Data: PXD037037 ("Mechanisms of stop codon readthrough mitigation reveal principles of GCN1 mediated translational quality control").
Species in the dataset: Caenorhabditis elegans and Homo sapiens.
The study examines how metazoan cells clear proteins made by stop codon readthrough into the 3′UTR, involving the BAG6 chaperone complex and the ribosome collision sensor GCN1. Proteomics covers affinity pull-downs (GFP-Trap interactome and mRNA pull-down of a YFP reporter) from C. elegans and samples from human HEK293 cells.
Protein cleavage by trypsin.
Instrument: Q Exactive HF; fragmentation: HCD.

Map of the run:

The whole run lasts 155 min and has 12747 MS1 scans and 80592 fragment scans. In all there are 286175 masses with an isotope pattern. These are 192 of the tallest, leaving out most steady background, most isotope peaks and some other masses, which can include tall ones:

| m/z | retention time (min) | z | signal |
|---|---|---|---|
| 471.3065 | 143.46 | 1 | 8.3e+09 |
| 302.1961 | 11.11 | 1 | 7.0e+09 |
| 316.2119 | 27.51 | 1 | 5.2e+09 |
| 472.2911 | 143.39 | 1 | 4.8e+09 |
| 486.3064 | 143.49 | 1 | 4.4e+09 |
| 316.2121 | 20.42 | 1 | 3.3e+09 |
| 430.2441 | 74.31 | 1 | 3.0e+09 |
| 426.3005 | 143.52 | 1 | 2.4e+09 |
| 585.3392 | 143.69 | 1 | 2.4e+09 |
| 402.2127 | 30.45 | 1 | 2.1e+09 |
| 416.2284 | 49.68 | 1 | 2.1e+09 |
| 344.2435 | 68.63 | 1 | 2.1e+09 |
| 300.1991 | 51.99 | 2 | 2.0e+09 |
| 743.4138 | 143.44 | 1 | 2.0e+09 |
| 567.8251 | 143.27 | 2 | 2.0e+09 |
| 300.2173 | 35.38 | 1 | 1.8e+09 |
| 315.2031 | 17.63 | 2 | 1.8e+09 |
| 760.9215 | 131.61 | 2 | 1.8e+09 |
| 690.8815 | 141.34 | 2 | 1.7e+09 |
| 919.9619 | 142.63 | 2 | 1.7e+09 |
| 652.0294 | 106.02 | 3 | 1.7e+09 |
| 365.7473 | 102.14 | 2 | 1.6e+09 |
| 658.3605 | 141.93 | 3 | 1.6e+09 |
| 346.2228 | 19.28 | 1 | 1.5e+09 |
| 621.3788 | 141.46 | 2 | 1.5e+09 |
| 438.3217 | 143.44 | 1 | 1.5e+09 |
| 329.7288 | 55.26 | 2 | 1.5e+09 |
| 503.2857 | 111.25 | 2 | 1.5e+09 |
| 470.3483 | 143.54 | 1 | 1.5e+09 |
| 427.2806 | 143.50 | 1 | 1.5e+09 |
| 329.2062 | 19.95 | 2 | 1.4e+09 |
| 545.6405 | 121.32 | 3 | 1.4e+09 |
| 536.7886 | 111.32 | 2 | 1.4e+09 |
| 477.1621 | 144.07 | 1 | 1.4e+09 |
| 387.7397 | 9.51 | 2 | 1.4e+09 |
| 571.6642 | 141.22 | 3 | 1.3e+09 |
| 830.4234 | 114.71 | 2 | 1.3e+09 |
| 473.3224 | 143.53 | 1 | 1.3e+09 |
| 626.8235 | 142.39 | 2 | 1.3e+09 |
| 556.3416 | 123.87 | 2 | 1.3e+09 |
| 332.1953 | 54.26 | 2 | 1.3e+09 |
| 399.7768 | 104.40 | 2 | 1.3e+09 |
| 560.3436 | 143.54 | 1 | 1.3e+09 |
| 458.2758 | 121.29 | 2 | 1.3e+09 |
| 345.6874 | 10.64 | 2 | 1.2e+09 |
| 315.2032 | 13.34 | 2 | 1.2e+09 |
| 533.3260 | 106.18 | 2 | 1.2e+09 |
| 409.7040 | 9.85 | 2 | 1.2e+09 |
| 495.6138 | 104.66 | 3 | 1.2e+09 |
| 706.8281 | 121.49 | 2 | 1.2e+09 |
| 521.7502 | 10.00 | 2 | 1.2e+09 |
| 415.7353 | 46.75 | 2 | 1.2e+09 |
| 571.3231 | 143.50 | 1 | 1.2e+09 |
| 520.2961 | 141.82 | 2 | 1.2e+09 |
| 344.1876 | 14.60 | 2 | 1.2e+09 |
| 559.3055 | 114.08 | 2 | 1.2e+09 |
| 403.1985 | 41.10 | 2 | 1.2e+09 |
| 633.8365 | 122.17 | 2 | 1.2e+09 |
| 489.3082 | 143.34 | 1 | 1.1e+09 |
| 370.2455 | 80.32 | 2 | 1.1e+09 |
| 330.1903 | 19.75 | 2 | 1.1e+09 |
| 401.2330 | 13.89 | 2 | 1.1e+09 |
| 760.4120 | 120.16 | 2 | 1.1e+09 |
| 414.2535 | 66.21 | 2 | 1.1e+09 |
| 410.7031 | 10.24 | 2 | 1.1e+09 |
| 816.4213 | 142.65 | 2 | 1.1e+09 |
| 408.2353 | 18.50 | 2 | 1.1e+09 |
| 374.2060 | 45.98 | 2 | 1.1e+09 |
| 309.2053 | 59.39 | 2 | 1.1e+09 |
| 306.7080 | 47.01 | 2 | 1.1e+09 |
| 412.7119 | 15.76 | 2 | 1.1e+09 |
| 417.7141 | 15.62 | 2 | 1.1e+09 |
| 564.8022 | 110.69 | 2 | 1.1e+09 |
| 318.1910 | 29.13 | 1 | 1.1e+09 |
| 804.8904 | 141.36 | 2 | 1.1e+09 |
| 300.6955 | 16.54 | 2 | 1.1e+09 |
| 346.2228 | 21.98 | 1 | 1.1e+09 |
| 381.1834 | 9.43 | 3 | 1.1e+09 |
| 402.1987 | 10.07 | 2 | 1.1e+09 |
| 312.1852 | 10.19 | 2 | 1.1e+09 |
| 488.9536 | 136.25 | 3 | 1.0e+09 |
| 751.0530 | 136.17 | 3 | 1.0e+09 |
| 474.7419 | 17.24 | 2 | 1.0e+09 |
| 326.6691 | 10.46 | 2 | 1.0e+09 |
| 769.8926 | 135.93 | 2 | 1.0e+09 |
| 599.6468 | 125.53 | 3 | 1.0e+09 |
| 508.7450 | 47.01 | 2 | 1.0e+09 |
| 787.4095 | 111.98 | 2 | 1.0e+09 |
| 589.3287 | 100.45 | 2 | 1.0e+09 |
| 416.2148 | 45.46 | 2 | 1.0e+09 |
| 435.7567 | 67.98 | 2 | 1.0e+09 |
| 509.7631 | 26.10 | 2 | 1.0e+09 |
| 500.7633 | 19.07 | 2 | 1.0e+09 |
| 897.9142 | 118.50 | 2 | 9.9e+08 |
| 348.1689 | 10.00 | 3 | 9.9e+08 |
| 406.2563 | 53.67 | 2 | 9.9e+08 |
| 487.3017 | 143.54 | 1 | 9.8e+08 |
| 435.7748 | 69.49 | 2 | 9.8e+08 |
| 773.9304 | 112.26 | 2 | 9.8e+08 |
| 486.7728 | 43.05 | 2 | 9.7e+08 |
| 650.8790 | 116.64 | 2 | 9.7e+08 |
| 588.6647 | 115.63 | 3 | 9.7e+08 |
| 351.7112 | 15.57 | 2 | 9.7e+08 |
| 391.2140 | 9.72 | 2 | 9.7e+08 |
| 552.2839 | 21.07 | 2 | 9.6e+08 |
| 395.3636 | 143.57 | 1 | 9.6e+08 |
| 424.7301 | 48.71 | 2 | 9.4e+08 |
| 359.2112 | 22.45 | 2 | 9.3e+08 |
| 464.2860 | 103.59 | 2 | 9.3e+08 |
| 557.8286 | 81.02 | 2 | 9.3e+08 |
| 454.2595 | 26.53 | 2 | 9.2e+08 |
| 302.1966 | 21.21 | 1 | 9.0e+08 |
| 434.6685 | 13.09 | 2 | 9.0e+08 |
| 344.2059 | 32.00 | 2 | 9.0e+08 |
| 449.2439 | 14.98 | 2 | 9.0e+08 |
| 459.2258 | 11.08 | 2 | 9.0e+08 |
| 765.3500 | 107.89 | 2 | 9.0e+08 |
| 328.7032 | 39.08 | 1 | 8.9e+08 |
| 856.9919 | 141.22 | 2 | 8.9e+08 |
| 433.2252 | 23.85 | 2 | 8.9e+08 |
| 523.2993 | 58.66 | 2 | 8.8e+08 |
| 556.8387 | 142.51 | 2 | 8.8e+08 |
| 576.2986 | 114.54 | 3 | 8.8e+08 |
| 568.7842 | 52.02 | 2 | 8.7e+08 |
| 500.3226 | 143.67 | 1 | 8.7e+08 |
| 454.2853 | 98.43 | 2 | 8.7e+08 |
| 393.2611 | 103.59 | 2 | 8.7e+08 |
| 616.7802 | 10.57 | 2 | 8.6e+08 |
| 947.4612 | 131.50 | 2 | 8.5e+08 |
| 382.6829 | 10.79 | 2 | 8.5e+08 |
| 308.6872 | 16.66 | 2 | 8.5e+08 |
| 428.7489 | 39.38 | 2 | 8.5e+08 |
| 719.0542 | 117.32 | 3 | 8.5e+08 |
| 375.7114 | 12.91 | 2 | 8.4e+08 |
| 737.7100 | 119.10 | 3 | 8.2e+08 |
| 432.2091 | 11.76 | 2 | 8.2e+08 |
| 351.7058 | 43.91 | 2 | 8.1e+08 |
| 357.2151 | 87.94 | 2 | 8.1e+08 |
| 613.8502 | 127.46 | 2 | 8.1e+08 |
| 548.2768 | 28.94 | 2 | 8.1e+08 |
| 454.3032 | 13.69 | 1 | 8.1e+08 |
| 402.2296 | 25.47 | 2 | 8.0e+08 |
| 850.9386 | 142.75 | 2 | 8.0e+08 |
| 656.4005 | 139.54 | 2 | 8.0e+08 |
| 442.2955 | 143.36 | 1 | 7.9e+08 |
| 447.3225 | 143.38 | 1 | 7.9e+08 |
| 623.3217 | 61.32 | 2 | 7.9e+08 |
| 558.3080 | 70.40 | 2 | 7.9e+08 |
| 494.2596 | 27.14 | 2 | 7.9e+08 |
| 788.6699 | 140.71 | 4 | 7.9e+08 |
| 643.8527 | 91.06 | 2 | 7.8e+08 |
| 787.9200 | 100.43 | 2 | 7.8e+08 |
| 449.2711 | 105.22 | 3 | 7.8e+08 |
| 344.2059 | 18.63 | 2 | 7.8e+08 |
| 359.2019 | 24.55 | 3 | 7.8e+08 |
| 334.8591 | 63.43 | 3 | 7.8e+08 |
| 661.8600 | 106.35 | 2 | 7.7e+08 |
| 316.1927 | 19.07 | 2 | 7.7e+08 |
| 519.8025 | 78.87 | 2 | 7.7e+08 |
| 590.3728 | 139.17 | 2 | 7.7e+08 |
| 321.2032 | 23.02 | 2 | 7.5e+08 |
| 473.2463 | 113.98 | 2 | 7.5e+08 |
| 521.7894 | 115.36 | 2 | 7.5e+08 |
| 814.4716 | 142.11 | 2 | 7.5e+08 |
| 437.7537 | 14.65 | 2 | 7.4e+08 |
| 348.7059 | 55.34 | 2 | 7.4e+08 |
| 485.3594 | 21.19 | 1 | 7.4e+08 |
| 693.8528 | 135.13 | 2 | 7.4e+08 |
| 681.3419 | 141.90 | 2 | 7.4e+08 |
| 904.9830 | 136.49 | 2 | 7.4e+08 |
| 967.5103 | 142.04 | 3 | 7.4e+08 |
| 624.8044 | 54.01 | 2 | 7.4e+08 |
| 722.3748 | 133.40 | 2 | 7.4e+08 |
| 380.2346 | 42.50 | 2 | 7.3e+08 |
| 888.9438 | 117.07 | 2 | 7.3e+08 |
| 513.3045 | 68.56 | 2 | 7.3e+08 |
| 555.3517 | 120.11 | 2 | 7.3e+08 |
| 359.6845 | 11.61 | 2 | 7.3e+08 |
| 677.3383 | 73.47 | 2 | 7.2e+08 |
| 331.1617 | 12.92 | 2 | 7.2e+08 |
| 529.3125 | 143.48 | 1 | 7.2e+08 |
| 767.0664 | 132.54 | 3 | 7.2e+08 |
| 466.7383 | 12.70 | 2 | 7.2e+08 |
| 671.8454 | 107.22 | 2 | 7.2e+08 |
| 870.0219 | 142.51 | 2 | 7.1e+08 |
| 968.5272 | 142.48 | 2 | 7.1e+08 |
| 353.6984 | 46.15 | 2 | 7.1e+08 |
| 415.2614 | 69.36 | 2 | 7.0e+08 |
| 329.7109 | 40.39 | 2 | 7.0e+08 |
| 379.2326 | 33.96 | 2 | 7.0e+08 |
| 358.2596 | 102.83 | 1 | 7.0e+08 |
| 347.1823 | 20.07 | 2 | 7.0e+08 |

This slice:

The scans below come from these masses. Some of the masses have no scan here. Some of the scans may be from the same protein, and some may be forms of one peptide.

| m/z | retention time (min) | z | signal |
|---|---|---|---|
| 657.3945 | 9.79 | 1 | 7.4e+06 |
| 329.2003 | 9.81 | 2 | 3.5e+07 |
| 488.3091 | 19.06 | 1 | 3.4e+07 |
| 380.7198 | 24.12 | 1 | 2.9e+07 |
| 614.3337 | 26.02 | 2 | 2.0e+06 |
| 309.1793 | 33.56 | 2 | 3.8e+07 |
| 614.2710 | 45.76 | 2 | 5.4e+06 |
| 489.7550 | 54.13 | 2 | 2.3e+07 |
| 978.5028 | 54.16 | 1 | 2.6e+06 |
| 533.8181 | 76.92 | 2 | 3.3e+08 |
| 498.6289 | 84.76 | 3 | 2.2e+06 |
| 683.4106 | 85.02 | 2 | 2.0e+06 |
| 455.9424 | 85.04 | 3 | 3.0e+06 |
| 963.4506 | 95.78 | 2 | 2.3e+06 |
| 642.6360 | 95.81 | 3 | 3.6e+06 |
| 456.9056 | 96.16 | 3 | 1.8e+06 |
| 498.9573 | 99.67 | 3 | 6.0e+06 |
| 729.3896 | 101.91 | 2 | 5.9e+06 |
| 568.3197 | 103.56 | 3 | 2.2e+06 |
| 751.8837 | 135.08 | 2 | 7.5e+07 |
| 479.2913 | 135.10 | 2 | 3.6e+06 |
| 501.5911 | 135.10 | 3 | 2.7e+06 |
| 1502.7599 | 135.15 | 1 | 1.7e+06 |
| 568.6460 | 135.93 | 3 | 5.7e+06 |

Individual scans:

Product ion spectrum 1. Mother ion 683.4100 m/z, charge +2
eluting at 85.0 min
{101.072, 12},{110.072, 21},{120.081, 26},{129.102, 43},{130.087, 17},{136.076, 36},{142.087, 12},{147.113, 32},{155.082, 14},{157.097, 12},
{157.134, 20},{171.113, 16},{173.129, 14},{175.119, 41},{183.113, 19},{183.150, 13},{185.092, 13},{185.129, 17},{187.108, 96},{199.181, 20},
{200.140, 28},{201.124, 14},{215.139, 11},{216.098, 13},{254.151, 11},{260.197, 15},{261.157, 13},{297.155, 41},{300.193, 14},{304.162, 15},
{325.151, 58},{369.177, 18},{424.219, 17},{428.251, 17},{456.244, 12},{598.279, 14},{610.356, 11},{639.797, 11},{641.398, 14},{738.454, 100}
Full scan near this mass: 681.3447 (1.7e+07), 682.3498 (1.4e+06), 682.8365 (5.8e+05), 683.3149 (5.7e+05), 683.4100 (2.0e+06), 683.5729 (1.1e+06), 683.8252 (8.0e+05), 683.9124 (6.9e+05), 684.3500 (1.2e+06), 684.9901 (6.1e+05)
Identified fragments: {"y1": 147.113, "y6": 641.398, "y7": 738.454, "b2": 300.193, "b3": 428.251, "b11++": 610.356, "y1-H2O": 129.102, "y1-NH3": 130.087, "imm. Q": 101.072}
Peptide call: LK(+58.01)QSLPPGIQVK - about even

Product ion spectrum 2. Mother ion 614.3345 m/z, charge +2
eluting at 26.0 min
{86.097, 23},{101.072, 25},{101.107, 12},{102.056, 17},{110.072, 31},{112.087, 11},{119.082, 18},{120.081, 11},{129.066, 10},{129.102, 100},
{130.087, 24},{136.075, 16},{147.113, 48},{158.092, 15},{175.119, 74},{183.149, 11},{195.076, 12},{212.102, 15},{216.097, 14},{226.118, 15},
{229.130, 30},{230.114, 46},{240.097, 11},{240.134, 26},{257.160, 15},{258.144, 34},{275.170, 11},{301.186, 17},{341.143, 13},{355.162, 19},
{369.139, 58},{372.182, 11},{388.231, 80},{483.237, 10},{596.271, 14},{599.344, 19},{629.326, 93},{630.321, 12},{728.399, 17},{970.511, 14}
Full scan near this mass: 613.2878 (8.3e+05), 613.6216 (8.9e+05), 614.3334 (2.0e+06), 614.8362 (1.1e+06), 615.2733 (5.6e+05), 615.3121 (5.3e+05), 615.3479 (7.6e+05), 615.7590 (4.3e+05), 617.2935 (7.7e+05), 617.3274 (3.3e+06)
Identified fragments: {"y1": 147.113, "y2": 275.170, "y5": 629.326, "y6": 728.399, "y8": 970.511, "b2": 258.144, "b5": 599.344, "y1-H2O": 129.102, "y1-NH3": 130.087, "y2-H2O": 257.160, "b2-H2O": 240.134, "b4-NH3": 483.237, "a1": 101.107, "int. PQE": 355.162, "imm. L/I": 86.097, "imm. Q": 101.072, "imm. E": 102.056}
Peptide call: KEEIVPQEQK - almost certain

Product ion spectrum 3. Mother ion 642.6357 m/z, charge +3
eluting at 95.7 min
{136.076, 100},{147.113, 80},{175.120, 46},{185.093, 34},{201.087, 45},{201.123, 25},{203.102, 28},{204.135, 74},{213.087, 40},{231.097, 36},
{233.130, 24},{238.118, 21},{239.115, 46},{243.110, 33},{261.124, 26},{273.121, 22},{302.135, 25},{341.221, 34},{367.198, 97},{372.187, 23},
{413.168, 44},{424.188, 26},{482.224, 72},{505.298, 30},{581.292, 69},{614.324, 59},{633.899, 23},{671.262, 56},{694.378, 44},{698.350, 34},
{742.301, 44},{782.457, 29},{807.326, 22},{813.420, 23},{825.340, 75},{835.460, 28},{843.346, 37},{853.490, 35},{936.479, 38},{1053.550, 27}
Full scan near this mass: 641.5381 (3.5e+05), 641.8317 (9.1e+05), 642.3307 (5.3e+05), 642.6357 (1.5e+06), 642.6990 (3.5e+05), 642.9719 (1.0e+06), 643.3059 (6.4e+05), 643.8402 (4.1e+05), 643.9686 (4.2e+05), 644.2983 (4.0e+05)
Identified fragments: {"y1": 147.113, "y2": 204.135, "y3": 367.198, "y4": 482.224, "y5": 581.292, "y6": 694.378, "y8": 936.479, "b2": 239.115, "b6": 671.262, "b7": 742.301, "b8": 843.346, "b8-H2O": 825.340, "int. TE-CO": 203.102, "int. TE-H2O": 213.087, "int. TE": 231.097, "int. NQ": 243.110, "int. QLV": 341.221, "imm. Y": 136.076}
Peptide call: HTETSDATFNQLVDYGK - almost certain

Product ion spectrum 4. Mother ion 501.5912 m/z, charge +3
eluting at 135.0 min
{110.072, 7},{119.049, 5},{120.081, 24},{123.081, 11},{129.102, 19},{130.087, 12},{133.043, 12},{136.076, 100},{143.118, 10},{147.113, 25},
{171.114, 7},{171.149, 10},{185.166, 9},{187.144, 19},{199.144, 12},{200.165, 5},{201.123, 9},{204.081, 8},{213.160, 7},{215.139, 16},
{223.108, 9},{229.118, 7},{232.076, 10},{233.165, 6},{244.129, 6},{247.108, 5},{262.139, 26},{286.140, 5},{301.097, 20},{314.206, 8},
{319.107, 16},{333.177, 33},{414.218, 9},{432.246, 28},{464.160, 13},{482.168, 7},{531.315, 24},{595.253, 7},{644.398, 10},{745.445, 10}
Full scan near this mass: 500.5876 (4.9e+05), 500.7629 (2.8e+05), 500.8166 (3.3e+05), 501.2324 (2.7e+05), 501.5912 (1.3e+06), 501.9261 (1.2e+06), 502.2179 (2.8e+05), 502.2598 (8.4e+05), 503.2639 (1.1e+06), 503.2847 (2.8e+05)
Identified fragments: {"y1": 147.113, "y2": 262.139, "y3": 333.177, "y4": 432.246, "y5": 531.315, "y6": 644.398, "y7": 745.445, "b2": 232.076, "b3": 319.107, "b4": 482.168, "b5": 595.253, "y1-H2O": 129.102, "y1-NH3": 130.087, "y2-H2O": 244.129, "b3-H2O": 301.097, "b4-H2O": 464.160, "a1": 133.043, "a2": 204.081, "int. VA-CO": 143.118, "int. VA": 171.114, "int. VV-CO": 171.149, "int. LV-CO": 185.166, "int. TL-CO": 187.144, "int. VV": 199.144, "int. LV": 213.160, "int. TL": 215.139, "int. VAD": 286.140, "int. TLV": 314.206, "imm. Y": 136.076}
Peptide call: C(+57.02)ASYLYTLVVADK - almost certain

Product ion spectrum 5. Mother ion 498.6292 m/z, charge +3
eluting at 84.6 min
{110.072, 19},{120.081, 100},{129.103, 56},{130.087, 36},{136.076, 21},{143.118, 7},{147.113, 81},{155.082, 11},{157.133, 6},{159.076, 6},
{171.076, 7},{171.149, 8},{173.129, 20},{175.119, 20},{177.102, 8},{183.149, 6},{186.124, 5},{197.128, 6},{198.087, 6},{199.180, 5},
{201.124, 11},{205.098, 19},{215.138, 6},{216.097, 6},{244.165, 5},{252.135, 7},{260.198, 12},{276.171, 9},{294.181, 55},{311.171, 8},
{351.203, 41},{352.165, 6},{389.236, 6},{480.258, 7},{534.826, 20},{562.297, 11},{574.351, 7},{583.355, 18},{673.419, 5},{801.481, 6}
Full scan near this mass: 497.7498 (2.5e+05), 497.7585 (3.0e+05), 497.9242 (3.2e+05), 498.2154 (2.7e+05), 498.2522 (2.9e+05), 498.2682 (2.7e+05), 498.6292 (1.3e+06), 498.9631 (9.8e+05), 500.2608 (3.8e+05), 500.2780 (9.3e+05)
Identified fragments: {"y1": 147.113, "y2": 260.198, "y3": 389.236, "y4": 574.351, "y5": 673.419, "y6": 801.481, "y9++": 534.826, "y10++": 583.355, "b2": 216.097, "y1-H2O": 129.103, "y1-NH3": 130.087, "b2-H2O": 198.087, "b3-H2O": 311.171, "b6-H2O": 562.297, "int. PPG": 252.135}
Peptide call: QSLPPGIQVK(+57.02)ELK - more likely than not

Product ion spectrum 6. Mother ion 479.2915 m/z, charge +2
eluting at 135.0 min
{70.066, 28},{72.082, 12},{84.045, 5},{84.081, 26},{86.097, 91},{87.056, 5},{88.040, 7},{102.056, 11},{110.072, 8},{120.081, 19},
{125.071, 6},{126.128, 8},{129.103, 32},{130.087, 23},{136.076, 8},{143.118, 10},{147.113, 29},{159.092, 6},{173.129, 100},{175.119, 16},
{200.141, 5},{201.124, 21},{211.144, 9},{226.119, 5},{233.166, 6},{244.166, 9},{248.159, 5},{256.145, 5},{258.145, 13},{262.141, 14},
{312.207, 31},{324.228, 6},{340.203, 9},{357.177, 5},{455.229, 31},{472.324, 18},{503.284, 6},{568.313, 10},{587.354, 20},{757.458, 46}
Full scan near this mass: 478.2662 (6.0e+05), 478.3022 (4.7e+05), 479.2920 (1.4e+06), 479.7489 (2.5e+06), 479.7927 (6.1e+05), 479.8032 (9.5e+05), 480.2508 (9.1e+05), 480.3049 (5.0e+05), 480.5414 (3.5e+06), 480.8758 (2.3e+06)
Identified fragments: {"y1": 175.119, "y4": 472.324, "y5": 587.354, "y7": 757.458, "b2": 201.124, "b3": 258.145, "a2": 173.129, "int. GLDA": 357.177, "imm. L/I": 86.097, "imm. D": 88.040}
Peptide call: SLGLDALLR - highly likely

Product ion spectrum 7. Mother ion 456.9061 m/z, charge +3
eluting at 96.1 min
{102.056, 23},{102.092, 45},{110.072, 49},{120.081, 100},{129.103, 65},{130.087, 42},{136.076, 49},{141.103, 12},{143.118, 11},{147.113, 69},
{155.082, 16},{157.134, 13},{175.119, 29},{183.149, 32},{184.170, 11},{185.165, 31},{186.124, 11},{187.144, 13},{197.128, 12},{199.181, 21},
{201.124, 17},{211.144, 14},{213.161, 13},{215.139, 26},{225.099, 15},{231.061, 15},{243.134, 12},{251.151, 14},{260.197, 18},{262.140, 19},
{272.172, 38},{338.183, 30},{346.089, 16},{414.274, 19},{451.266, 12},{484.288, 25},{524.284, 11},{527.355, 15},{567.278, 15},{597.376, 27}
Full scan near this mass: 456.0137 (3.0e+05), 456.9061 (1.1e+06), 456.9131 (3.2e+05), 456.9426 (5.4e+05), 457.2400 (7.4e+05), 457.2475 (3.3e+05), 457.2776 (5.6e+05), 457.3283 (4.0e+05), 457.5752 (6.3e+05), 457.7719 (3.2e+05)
Identified fragments: {"y1": 147.113, "y2": 260.197, "y4": 484.288, "y5": 597.376, "b2": 243.134, "y1-H2O": 129.103, "y1-NH3": 130.087, "a2": 215.139, "int. LSH": 338.183, "int. DDD": 346.089, "int. ILSH": 451.266, "imm. E": 102.056, "imm. H": 110.072}
Peptide call: IEDDDAILSHLK - highly likely

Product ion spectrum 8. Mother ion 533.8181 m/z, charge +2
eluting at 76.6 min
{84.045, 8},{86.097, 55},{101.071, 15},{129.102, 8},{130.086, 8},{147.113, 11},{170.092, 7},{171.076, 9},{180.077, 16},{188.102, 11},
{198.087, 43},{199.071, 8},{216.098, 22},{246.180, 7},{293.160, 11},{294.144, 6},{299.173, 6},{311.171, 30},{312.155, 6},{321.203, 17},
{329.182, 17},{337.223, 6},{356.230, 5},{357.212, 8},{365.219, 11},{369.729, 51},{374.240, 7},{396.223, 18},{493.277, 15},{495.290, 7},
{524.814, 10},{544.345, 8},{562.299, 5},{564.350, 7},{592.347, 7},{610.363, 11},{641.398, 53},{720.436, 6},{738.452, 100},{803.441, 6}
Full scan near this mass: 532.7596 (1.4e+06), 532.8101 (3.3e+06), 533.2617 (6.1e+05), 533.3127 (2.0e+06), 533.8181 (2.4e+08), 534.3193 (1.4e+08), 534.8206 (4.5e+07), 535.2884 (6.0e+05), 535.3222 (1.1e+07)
Identified fragments: {"y1": 147.113, "y2": 246.180, "y3": 374.240, "y5": 544.345, "y6": 641.398, "y6++": 321.203, "y7": 738.452, "y7++": 369.729, "b2": 216.098, "b3": 329.182, "y1-H2O": 129.102, "y1-NH3": 130.086, "y3-H2O": 356.230, "y3-NH3": 357.212, "b2-H2O": 198.087, "b2-NH3": 199.071, "b3-H2O": 311.171, "b3-NH3": 312.155, "b6-H2O": 562.299, "b8-H2O": 803.441, "a1": 101.071, "a2": 188.102, "precursor-H2O++": 524.814, "int. GIQ": 299.173, "int. LPPG": 365.219, "int. PGIQ": 396.223, "int. PPGIQ": 493.277, "int. PGIQV": 495.290, "int. PPGIQV": 592.347, "imm. Q-NH3": 84.045, "imm. L/I": 86.097}
Peptide call: QSLPPGIQVK - almost certain

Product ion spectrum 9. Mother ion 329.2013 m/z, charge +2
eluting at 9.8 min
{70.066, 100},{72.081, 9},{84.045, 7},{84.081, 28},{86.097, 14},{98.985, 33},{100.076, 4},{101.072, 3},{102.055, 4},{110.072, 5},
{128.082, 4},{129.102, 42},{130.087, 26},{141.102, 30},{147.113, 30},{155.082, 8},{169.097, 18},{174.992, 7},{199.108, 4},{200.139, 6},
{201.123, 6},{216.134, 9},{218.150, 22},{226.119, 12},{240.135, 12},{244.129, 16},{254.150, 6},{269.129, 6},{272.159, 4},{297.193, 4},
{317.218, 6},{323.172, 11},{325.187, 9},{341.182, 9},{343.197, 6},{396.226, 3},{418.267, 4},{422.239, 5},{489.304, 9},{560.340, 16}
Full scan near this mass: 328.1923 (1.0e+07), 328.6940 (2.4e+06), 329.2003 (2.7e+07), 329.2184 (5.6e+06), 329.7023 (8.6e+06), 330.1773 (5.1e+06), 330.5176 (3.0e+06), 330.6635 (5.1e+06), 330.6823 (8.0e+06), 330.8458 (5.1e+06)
Identified fragments: {"y1": 147.113, "y2": 218.150, "b3": 272.159, "b4": 343.197, "y1-H2O": 129.102, "y1-NH3": 130.087, "y2-H2O": 200.139, "y2-NH3": 201.123, "y3-H2O": 297.193, "b2-H2O": 155.082, "b3-H2O": 254.150, "b4-H2O": 325.187, "b5-H2O": 422.239, "int. AP-CO": 141.102, "int. AP": 169.097, "int. APA": 240.135, "imm. P": 70.066, "imm. V": 72.081, "imm. K-NH3": 84.081}
Peptide call: TAVAPAK - highly likely

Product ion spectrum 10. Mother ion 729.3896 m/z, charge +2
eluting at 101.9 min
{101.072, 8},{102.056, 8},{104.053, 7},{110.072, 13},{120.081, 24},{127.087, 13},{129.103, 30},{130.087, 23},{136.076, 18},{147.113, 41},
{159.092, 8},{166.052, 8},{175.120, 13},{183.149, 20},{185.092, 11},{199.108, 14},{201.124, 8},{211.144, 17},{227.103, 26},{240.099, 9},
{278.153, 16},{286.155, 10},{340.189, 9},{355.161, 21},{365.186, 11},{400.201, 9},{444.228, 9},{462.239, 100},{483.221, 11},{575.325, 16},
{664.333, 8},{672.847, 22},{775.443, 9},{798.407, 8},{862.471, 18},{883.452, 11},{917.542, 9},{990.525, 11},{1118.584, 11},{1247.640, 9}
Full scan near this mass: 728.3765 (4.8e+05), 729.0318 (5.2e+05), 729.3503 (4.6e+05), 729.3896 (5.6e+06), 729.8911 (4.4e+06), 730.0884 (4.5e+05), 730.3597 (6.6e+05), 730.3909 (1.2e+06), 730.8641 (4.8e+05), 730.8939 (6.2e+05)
Identified fragments: {"y1": 175.120, "y8": 917.542, "y10-H2O++": 575.325, "imm. Y": 136.076}
Peptide call: TSTSYTNIVTLTR at M+1 - about even

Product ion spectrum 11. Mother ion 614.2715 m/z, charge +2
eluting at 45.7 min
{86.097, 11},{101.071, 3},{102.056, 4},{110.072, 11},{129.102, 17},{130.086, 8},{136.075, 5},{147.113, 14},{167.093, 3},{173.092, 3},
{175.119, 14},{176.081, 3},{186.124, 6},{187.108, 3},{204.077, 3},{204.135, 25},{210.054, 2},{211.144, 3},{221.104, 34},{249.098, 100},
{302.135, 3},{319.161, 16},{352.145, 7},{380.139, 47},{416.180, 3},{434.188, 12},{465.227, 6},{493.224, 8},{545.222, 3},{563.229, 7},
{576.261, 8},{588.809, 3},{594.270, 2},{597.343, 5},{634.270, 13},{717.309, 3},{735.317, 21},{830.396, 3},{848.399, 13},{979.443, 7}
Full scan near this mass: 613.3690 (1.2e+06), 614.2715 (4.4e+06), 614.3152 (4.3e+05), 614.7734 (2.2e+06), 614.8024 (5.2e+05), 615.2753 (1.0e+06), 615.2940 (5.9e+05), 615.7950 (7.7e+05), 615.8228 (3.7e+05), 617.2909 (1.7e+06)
Identified fragments: {"y1": 147.113, "y2": 204.135, "y3": 319.161, "y4": 434.188, "y5": 563.229, "y6": 634.270, "y7": 735.317, "y8": 848.399, "y9": 979.443, "b2": 249.098, "b3": 380.139, "b4": 493.224, "b5": 594.270, "y1-H2O": 129.102, "y1-NH3": 130.086, "y2-H2O": 186.124, "y2-NH3": 187.108, "y3-NH3": 302.135, "y4-H2O": 416.180, "y5-H2O": 545.222, "y7-H2O": 717.309, "y8-H2O": 830.396, "b5-H2O": 576.261, "a2": 221.104, "a3": 352.145, "a4": 465.227, "int. TA": 173.092, "imm. L/I": 86.097, "imm. Q": 101.071, "imm. E": 102.056, "imm. H": 110.072}
Peptide call: (-17.03)-QHMLTAEDDGK - almost certain

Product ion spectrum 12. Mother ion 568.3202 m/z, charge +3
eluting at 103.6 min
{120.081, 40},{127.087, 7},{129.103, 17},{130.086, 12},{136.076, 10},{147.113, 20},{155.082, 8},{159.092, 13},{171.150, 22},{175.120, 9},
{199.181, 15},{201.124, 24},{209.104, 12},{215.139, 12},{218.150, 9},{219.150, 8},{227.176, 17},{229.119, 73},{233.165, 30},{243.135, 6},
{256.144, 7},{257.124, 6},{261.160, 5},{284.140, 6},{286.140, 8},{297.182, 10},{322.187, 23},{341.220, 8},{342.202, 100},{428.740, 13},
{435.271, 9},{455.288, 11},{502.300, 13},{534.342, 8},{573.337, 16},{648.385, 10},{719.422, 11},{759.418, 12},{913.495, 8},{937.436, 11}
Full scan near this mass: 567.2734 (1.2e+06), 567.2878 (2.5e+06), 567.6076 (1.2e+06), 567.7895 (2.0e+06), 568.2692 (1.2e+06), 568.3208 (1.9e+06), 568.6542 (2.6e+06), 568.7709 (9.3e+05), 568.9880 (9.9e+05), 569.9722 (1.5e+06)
Identified fragments: {"y1": 147.113, "y2": 218.150, "y5": 502.300, "y6": 573.337, "y7": 759.418, "y8++": 428.740, "y9": 913.495, "b2": 209.104, "b3": 322.187, "b4": 435.271, "b5": 534.342, "b6": 648.385, "b7": 719.422, "y1-H2O": 129.103, "y1-NH3": 130.086, "y2-NH3": 201.124, "int. NAA": 257.124, "imm. W": 159.092}
Peptide call: AHLIVNAAGPWAGQVAK - almost certain

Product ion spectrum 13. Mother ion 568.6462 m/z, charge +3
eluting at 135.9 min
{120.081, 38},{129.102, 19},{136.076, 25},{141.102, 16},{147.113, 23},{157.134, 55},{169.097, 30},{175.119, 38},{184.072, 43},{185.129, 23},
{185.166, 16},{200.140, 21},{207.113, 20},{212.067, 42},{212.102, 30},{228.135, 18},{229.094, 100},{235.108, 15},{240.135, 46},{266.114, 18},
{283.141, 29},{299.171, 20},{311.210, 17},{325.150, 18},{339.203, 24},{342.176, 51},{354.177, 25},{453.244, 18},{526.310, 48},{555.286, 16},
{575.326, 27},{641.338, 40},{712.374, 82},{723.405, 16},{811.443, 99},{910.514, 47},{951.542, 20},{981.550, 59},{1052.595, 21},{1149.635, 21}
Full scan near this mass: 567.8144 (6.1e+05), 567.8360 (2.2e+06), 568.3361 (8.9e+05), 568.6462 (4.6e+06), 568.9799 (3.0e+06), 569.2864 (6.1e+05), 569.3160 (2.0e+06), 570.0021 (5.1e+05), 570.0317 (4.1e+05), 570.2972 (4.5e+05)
Identified fragments: {"y1": 175.119, "y4": 526.310, "y5": 641.338, "y6": 712.374, "y7": 811.443, "y8": 910.514, "y9": 981.550, "y10": 1052.595, "y11": 1149.635, "y11++": 575.326, "b2": 229.094, "b3": 342.176, "b5": 555.286, "b2-NH3": 212.067, "b3-NH3": 325.150, "int. PA-CO": 141.102, "int. PA": 169.097, "int. NL-CO": 200.140, "int. NP": 212.102, "int. NL": 228.135, "int. PAA": 240.135, "int. NPA": 283.141, "int. PAAV": 339.203, "int. NPAA": 354.177}
Peptide call: NNLVNPAAVVADTLHR - almost certain

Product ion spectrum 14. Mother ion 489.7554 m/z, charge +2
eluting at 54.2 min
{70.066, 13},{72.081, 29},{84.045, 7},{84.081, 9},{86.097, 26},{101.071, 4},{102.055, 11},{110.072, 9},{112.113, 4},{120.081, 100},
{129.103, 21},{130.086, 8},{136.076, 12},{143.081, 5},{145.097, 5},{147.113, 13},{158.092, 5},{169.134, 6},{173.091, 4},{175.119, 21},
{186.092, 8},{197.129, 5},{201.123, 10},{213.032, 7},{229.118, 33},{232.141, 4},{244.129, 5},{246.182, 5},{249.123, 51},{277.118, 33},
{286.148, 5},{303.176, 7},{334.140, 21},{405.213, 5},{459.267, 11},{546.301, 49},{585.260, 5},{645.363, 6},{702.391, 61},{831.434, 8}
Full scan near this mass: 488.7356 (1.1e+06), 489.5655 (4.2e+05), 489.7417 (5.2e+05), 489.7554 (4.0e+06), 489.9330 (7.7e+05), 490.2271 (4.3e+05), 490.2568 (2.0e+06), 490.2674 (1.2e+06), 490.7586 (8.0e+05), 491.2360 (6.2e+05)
Identified fragments: {"y1": 175.119, "y2": 232.141, "y3": 303.176, "y5": 459.267, "y6": 546.301, "y7": 645.363, "y8": 702.391, "y9": 831.434, "b2": 277.118, "b3": 334.140, "y1-NH3": 158.092, "y3-NH3": 286.148, "a2": 249.123, "int. GVS": 244.129, "imm. V": 72.081, "imm. E-H2O": 84.045, "imm. E": 102.055, "imm. F": 120.081}
Peptide call: FEGVSGVAGR - almost certain

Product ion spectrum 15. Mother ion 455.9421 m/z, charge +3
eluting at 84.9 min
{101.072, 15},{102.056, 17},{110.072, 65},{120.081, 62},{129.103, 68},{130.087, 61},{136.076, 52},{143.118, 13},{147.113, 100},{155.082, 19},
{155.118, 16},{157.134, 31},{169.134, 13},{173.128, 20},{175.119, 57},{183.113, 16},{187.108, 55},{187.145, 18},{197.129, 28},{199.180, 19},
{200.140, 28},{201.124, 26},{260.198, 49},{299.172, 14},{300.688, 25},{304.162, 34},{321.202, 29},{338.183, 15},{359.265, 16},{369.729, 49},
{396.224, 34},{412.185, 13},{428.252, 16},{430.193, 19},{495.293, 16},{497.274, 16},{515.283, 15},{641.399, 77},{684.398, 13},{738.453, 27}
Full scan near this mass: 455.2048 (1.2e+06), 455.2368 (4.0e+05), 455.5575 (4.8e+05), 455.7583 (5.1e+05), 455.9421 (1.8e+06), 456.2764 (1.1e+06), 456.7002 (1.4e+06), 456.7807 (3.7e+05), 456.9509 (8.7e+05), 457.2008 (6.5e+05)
Identified fragments: {"y1": 147.113, "y6": 641.399, "y6++": 321.202, "y7": 738.453, "y7++": 369.729, "b3": 428.252, "b4": 515.283, "y1-H2O": 129.103, "y1-NH3": 130.087, "b4-H2O": 497.274, "int. GIQ": 299.172, "int. PGIQ": 396.224, "int. PGIQV": 495.293, "imm. Q": 101.072}
Peptide call: LK(+58.01)QSLPPGIQVK - about even

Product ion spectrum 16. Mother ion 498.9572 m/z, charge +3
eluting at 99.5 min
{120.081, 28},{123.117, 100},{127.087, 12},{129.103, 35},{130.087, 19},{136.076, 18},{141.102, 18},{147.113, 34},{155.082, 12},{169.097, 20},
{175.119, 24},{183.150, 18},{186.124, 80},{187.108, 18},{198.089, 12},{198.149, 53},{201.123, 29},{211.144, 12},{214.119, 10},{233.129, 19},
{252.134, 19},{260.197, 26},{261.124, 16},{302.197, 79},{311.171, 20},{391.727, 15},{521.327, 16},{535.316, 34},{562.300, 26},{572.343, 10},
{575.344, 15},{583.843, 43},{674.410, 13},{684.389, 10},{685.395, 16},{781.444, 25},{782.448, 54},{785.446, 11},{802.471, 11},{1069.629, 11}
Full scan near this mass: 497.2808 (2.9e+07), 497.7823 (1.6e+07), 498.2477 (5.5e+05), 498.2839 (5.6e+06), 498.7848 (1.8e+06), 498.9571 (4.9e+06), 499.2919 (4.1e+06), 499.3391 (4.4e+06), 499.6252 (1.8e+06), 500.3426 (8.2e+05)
Compared with scan 8, the neutral mass is about 428.23 Da heavier. The peaks in common include scan 8's y1. Shifted by that mass, divided by the ion's charge: that scan's y2 to 674.410 (y5 here), y3 to 802.471 (y6 here), y6 to 1069.629 (y9 here), y6++ to 535.316 (y9++ here), y7++ to 583.843 (y10++ here).
Identified fragments: {"y1": 147.113, "y2": 260.197, "y4": 575.344, "y5": 674.410, "y6": 802.471, "y9": 1069.629, "y9++": 535.316, "y10++": 583.843, "y1-H2O": 129.103, "y1-NH3": 130.087, "y6-NH3": 785.446, "b2-H2O": 198.089, "b3-H2O": 311.171, "b6-H2O": 562.300, "int. PPG": 252.134}
Peptide call: QSLPPGIQVK(+58.01)ELK - more likely than not

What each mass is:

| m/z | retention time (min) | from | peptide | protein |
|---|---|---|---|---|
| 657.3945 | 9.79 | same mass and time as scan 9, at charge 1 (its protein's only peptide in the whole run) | TAVAPAK | FAM87A (rests on one peptide) |
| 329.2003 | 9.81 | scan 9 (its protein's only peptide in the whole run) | TAVAPAK | FAM87A (rests on one peptide) |
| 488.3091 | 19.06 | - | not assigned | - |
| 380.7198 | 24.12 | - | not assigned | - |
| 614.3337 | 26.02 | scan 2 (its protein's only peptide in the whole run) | KEEIVPQEQK | Uncharacterized protein (Q564Q7) (rests on one peptide) |
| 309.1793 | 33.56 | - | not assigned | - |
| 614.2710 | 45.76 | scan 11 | (-17.03)-QHMLTAEDDGK | pud-1.2 |
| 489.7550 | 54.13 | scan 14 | FEGVSGVAGR | col-160 |
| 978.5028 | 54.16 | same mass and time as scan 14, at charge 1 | FEGVSGVAGR | col-160 |
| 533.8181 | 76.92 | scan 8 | QSLPPGIQVK | rpl-38 |
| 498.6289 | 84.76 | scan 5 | QSLPPGIQVK(+57.02)ELK (uncertain) | rpl-38, if the peptide is right |
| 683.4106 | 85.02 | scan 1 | LK(+58.01)QSLPPGIQVK (only a guess) | rpl-38, if the peptide is right |
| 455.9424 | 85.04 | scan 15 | LK(+58.01)QSLPPGIQVK (only a guess) | rpl-38, if the peptide is right |
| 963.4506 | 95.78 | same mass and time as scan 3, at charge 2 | HTETSDATFNQLVDYGK | B0272.3 |
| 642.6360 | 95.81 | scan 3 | HTETSDATFNQLVDYGK | B0272.3 |
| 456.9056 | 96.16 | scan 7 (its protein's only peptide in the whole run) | IEDDDAILSHLK | PARP-type domain-containing protein (Q21275) (rests on one peptide) |
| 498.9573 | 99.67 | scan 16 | QSLPPGIQVK(+58.01)ELK (uncertain) | rpl-38, if the peptide is right |
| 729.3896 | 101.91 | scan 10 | TSTSYTNIVTLTR at M+1 (uncertain) | tmem-120, if the peptide is right |
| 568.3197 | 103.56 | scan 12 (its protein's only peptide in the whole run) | AHLIVNAAGPWAGQVAK | FAD-dependent oxidoreductase domain-containing protein 1 (Q21504) (rests on one peptide) |
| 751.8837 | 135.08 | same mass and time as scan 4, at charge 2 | C(+57.02)ASYLYTLVVADK | rpl-38 |
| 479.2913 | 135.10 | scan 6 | SLGLDALLR | mex-3 |
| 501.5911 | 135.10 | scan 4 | C(+57.02)ASYLYTLVVADK | rpl-38 |
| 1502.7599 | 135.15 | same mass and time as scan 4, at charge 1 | C(+57.02)ASYLYTLVVADK | rpl-38 |
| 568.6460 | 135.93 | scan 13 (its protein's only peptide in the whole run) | NNLVNPAAVVADTLHR | pgph-3 (rests on one peptide) |

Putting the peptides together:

- Scans 4 and 8: 2 peptides of Large ribosomal subunit protein eL38 (rpl-38, O17570). These scans cover residues 38-50 and 58-67 of its 70 residues. Scans 1, 5, 15 and 16 may belong here too.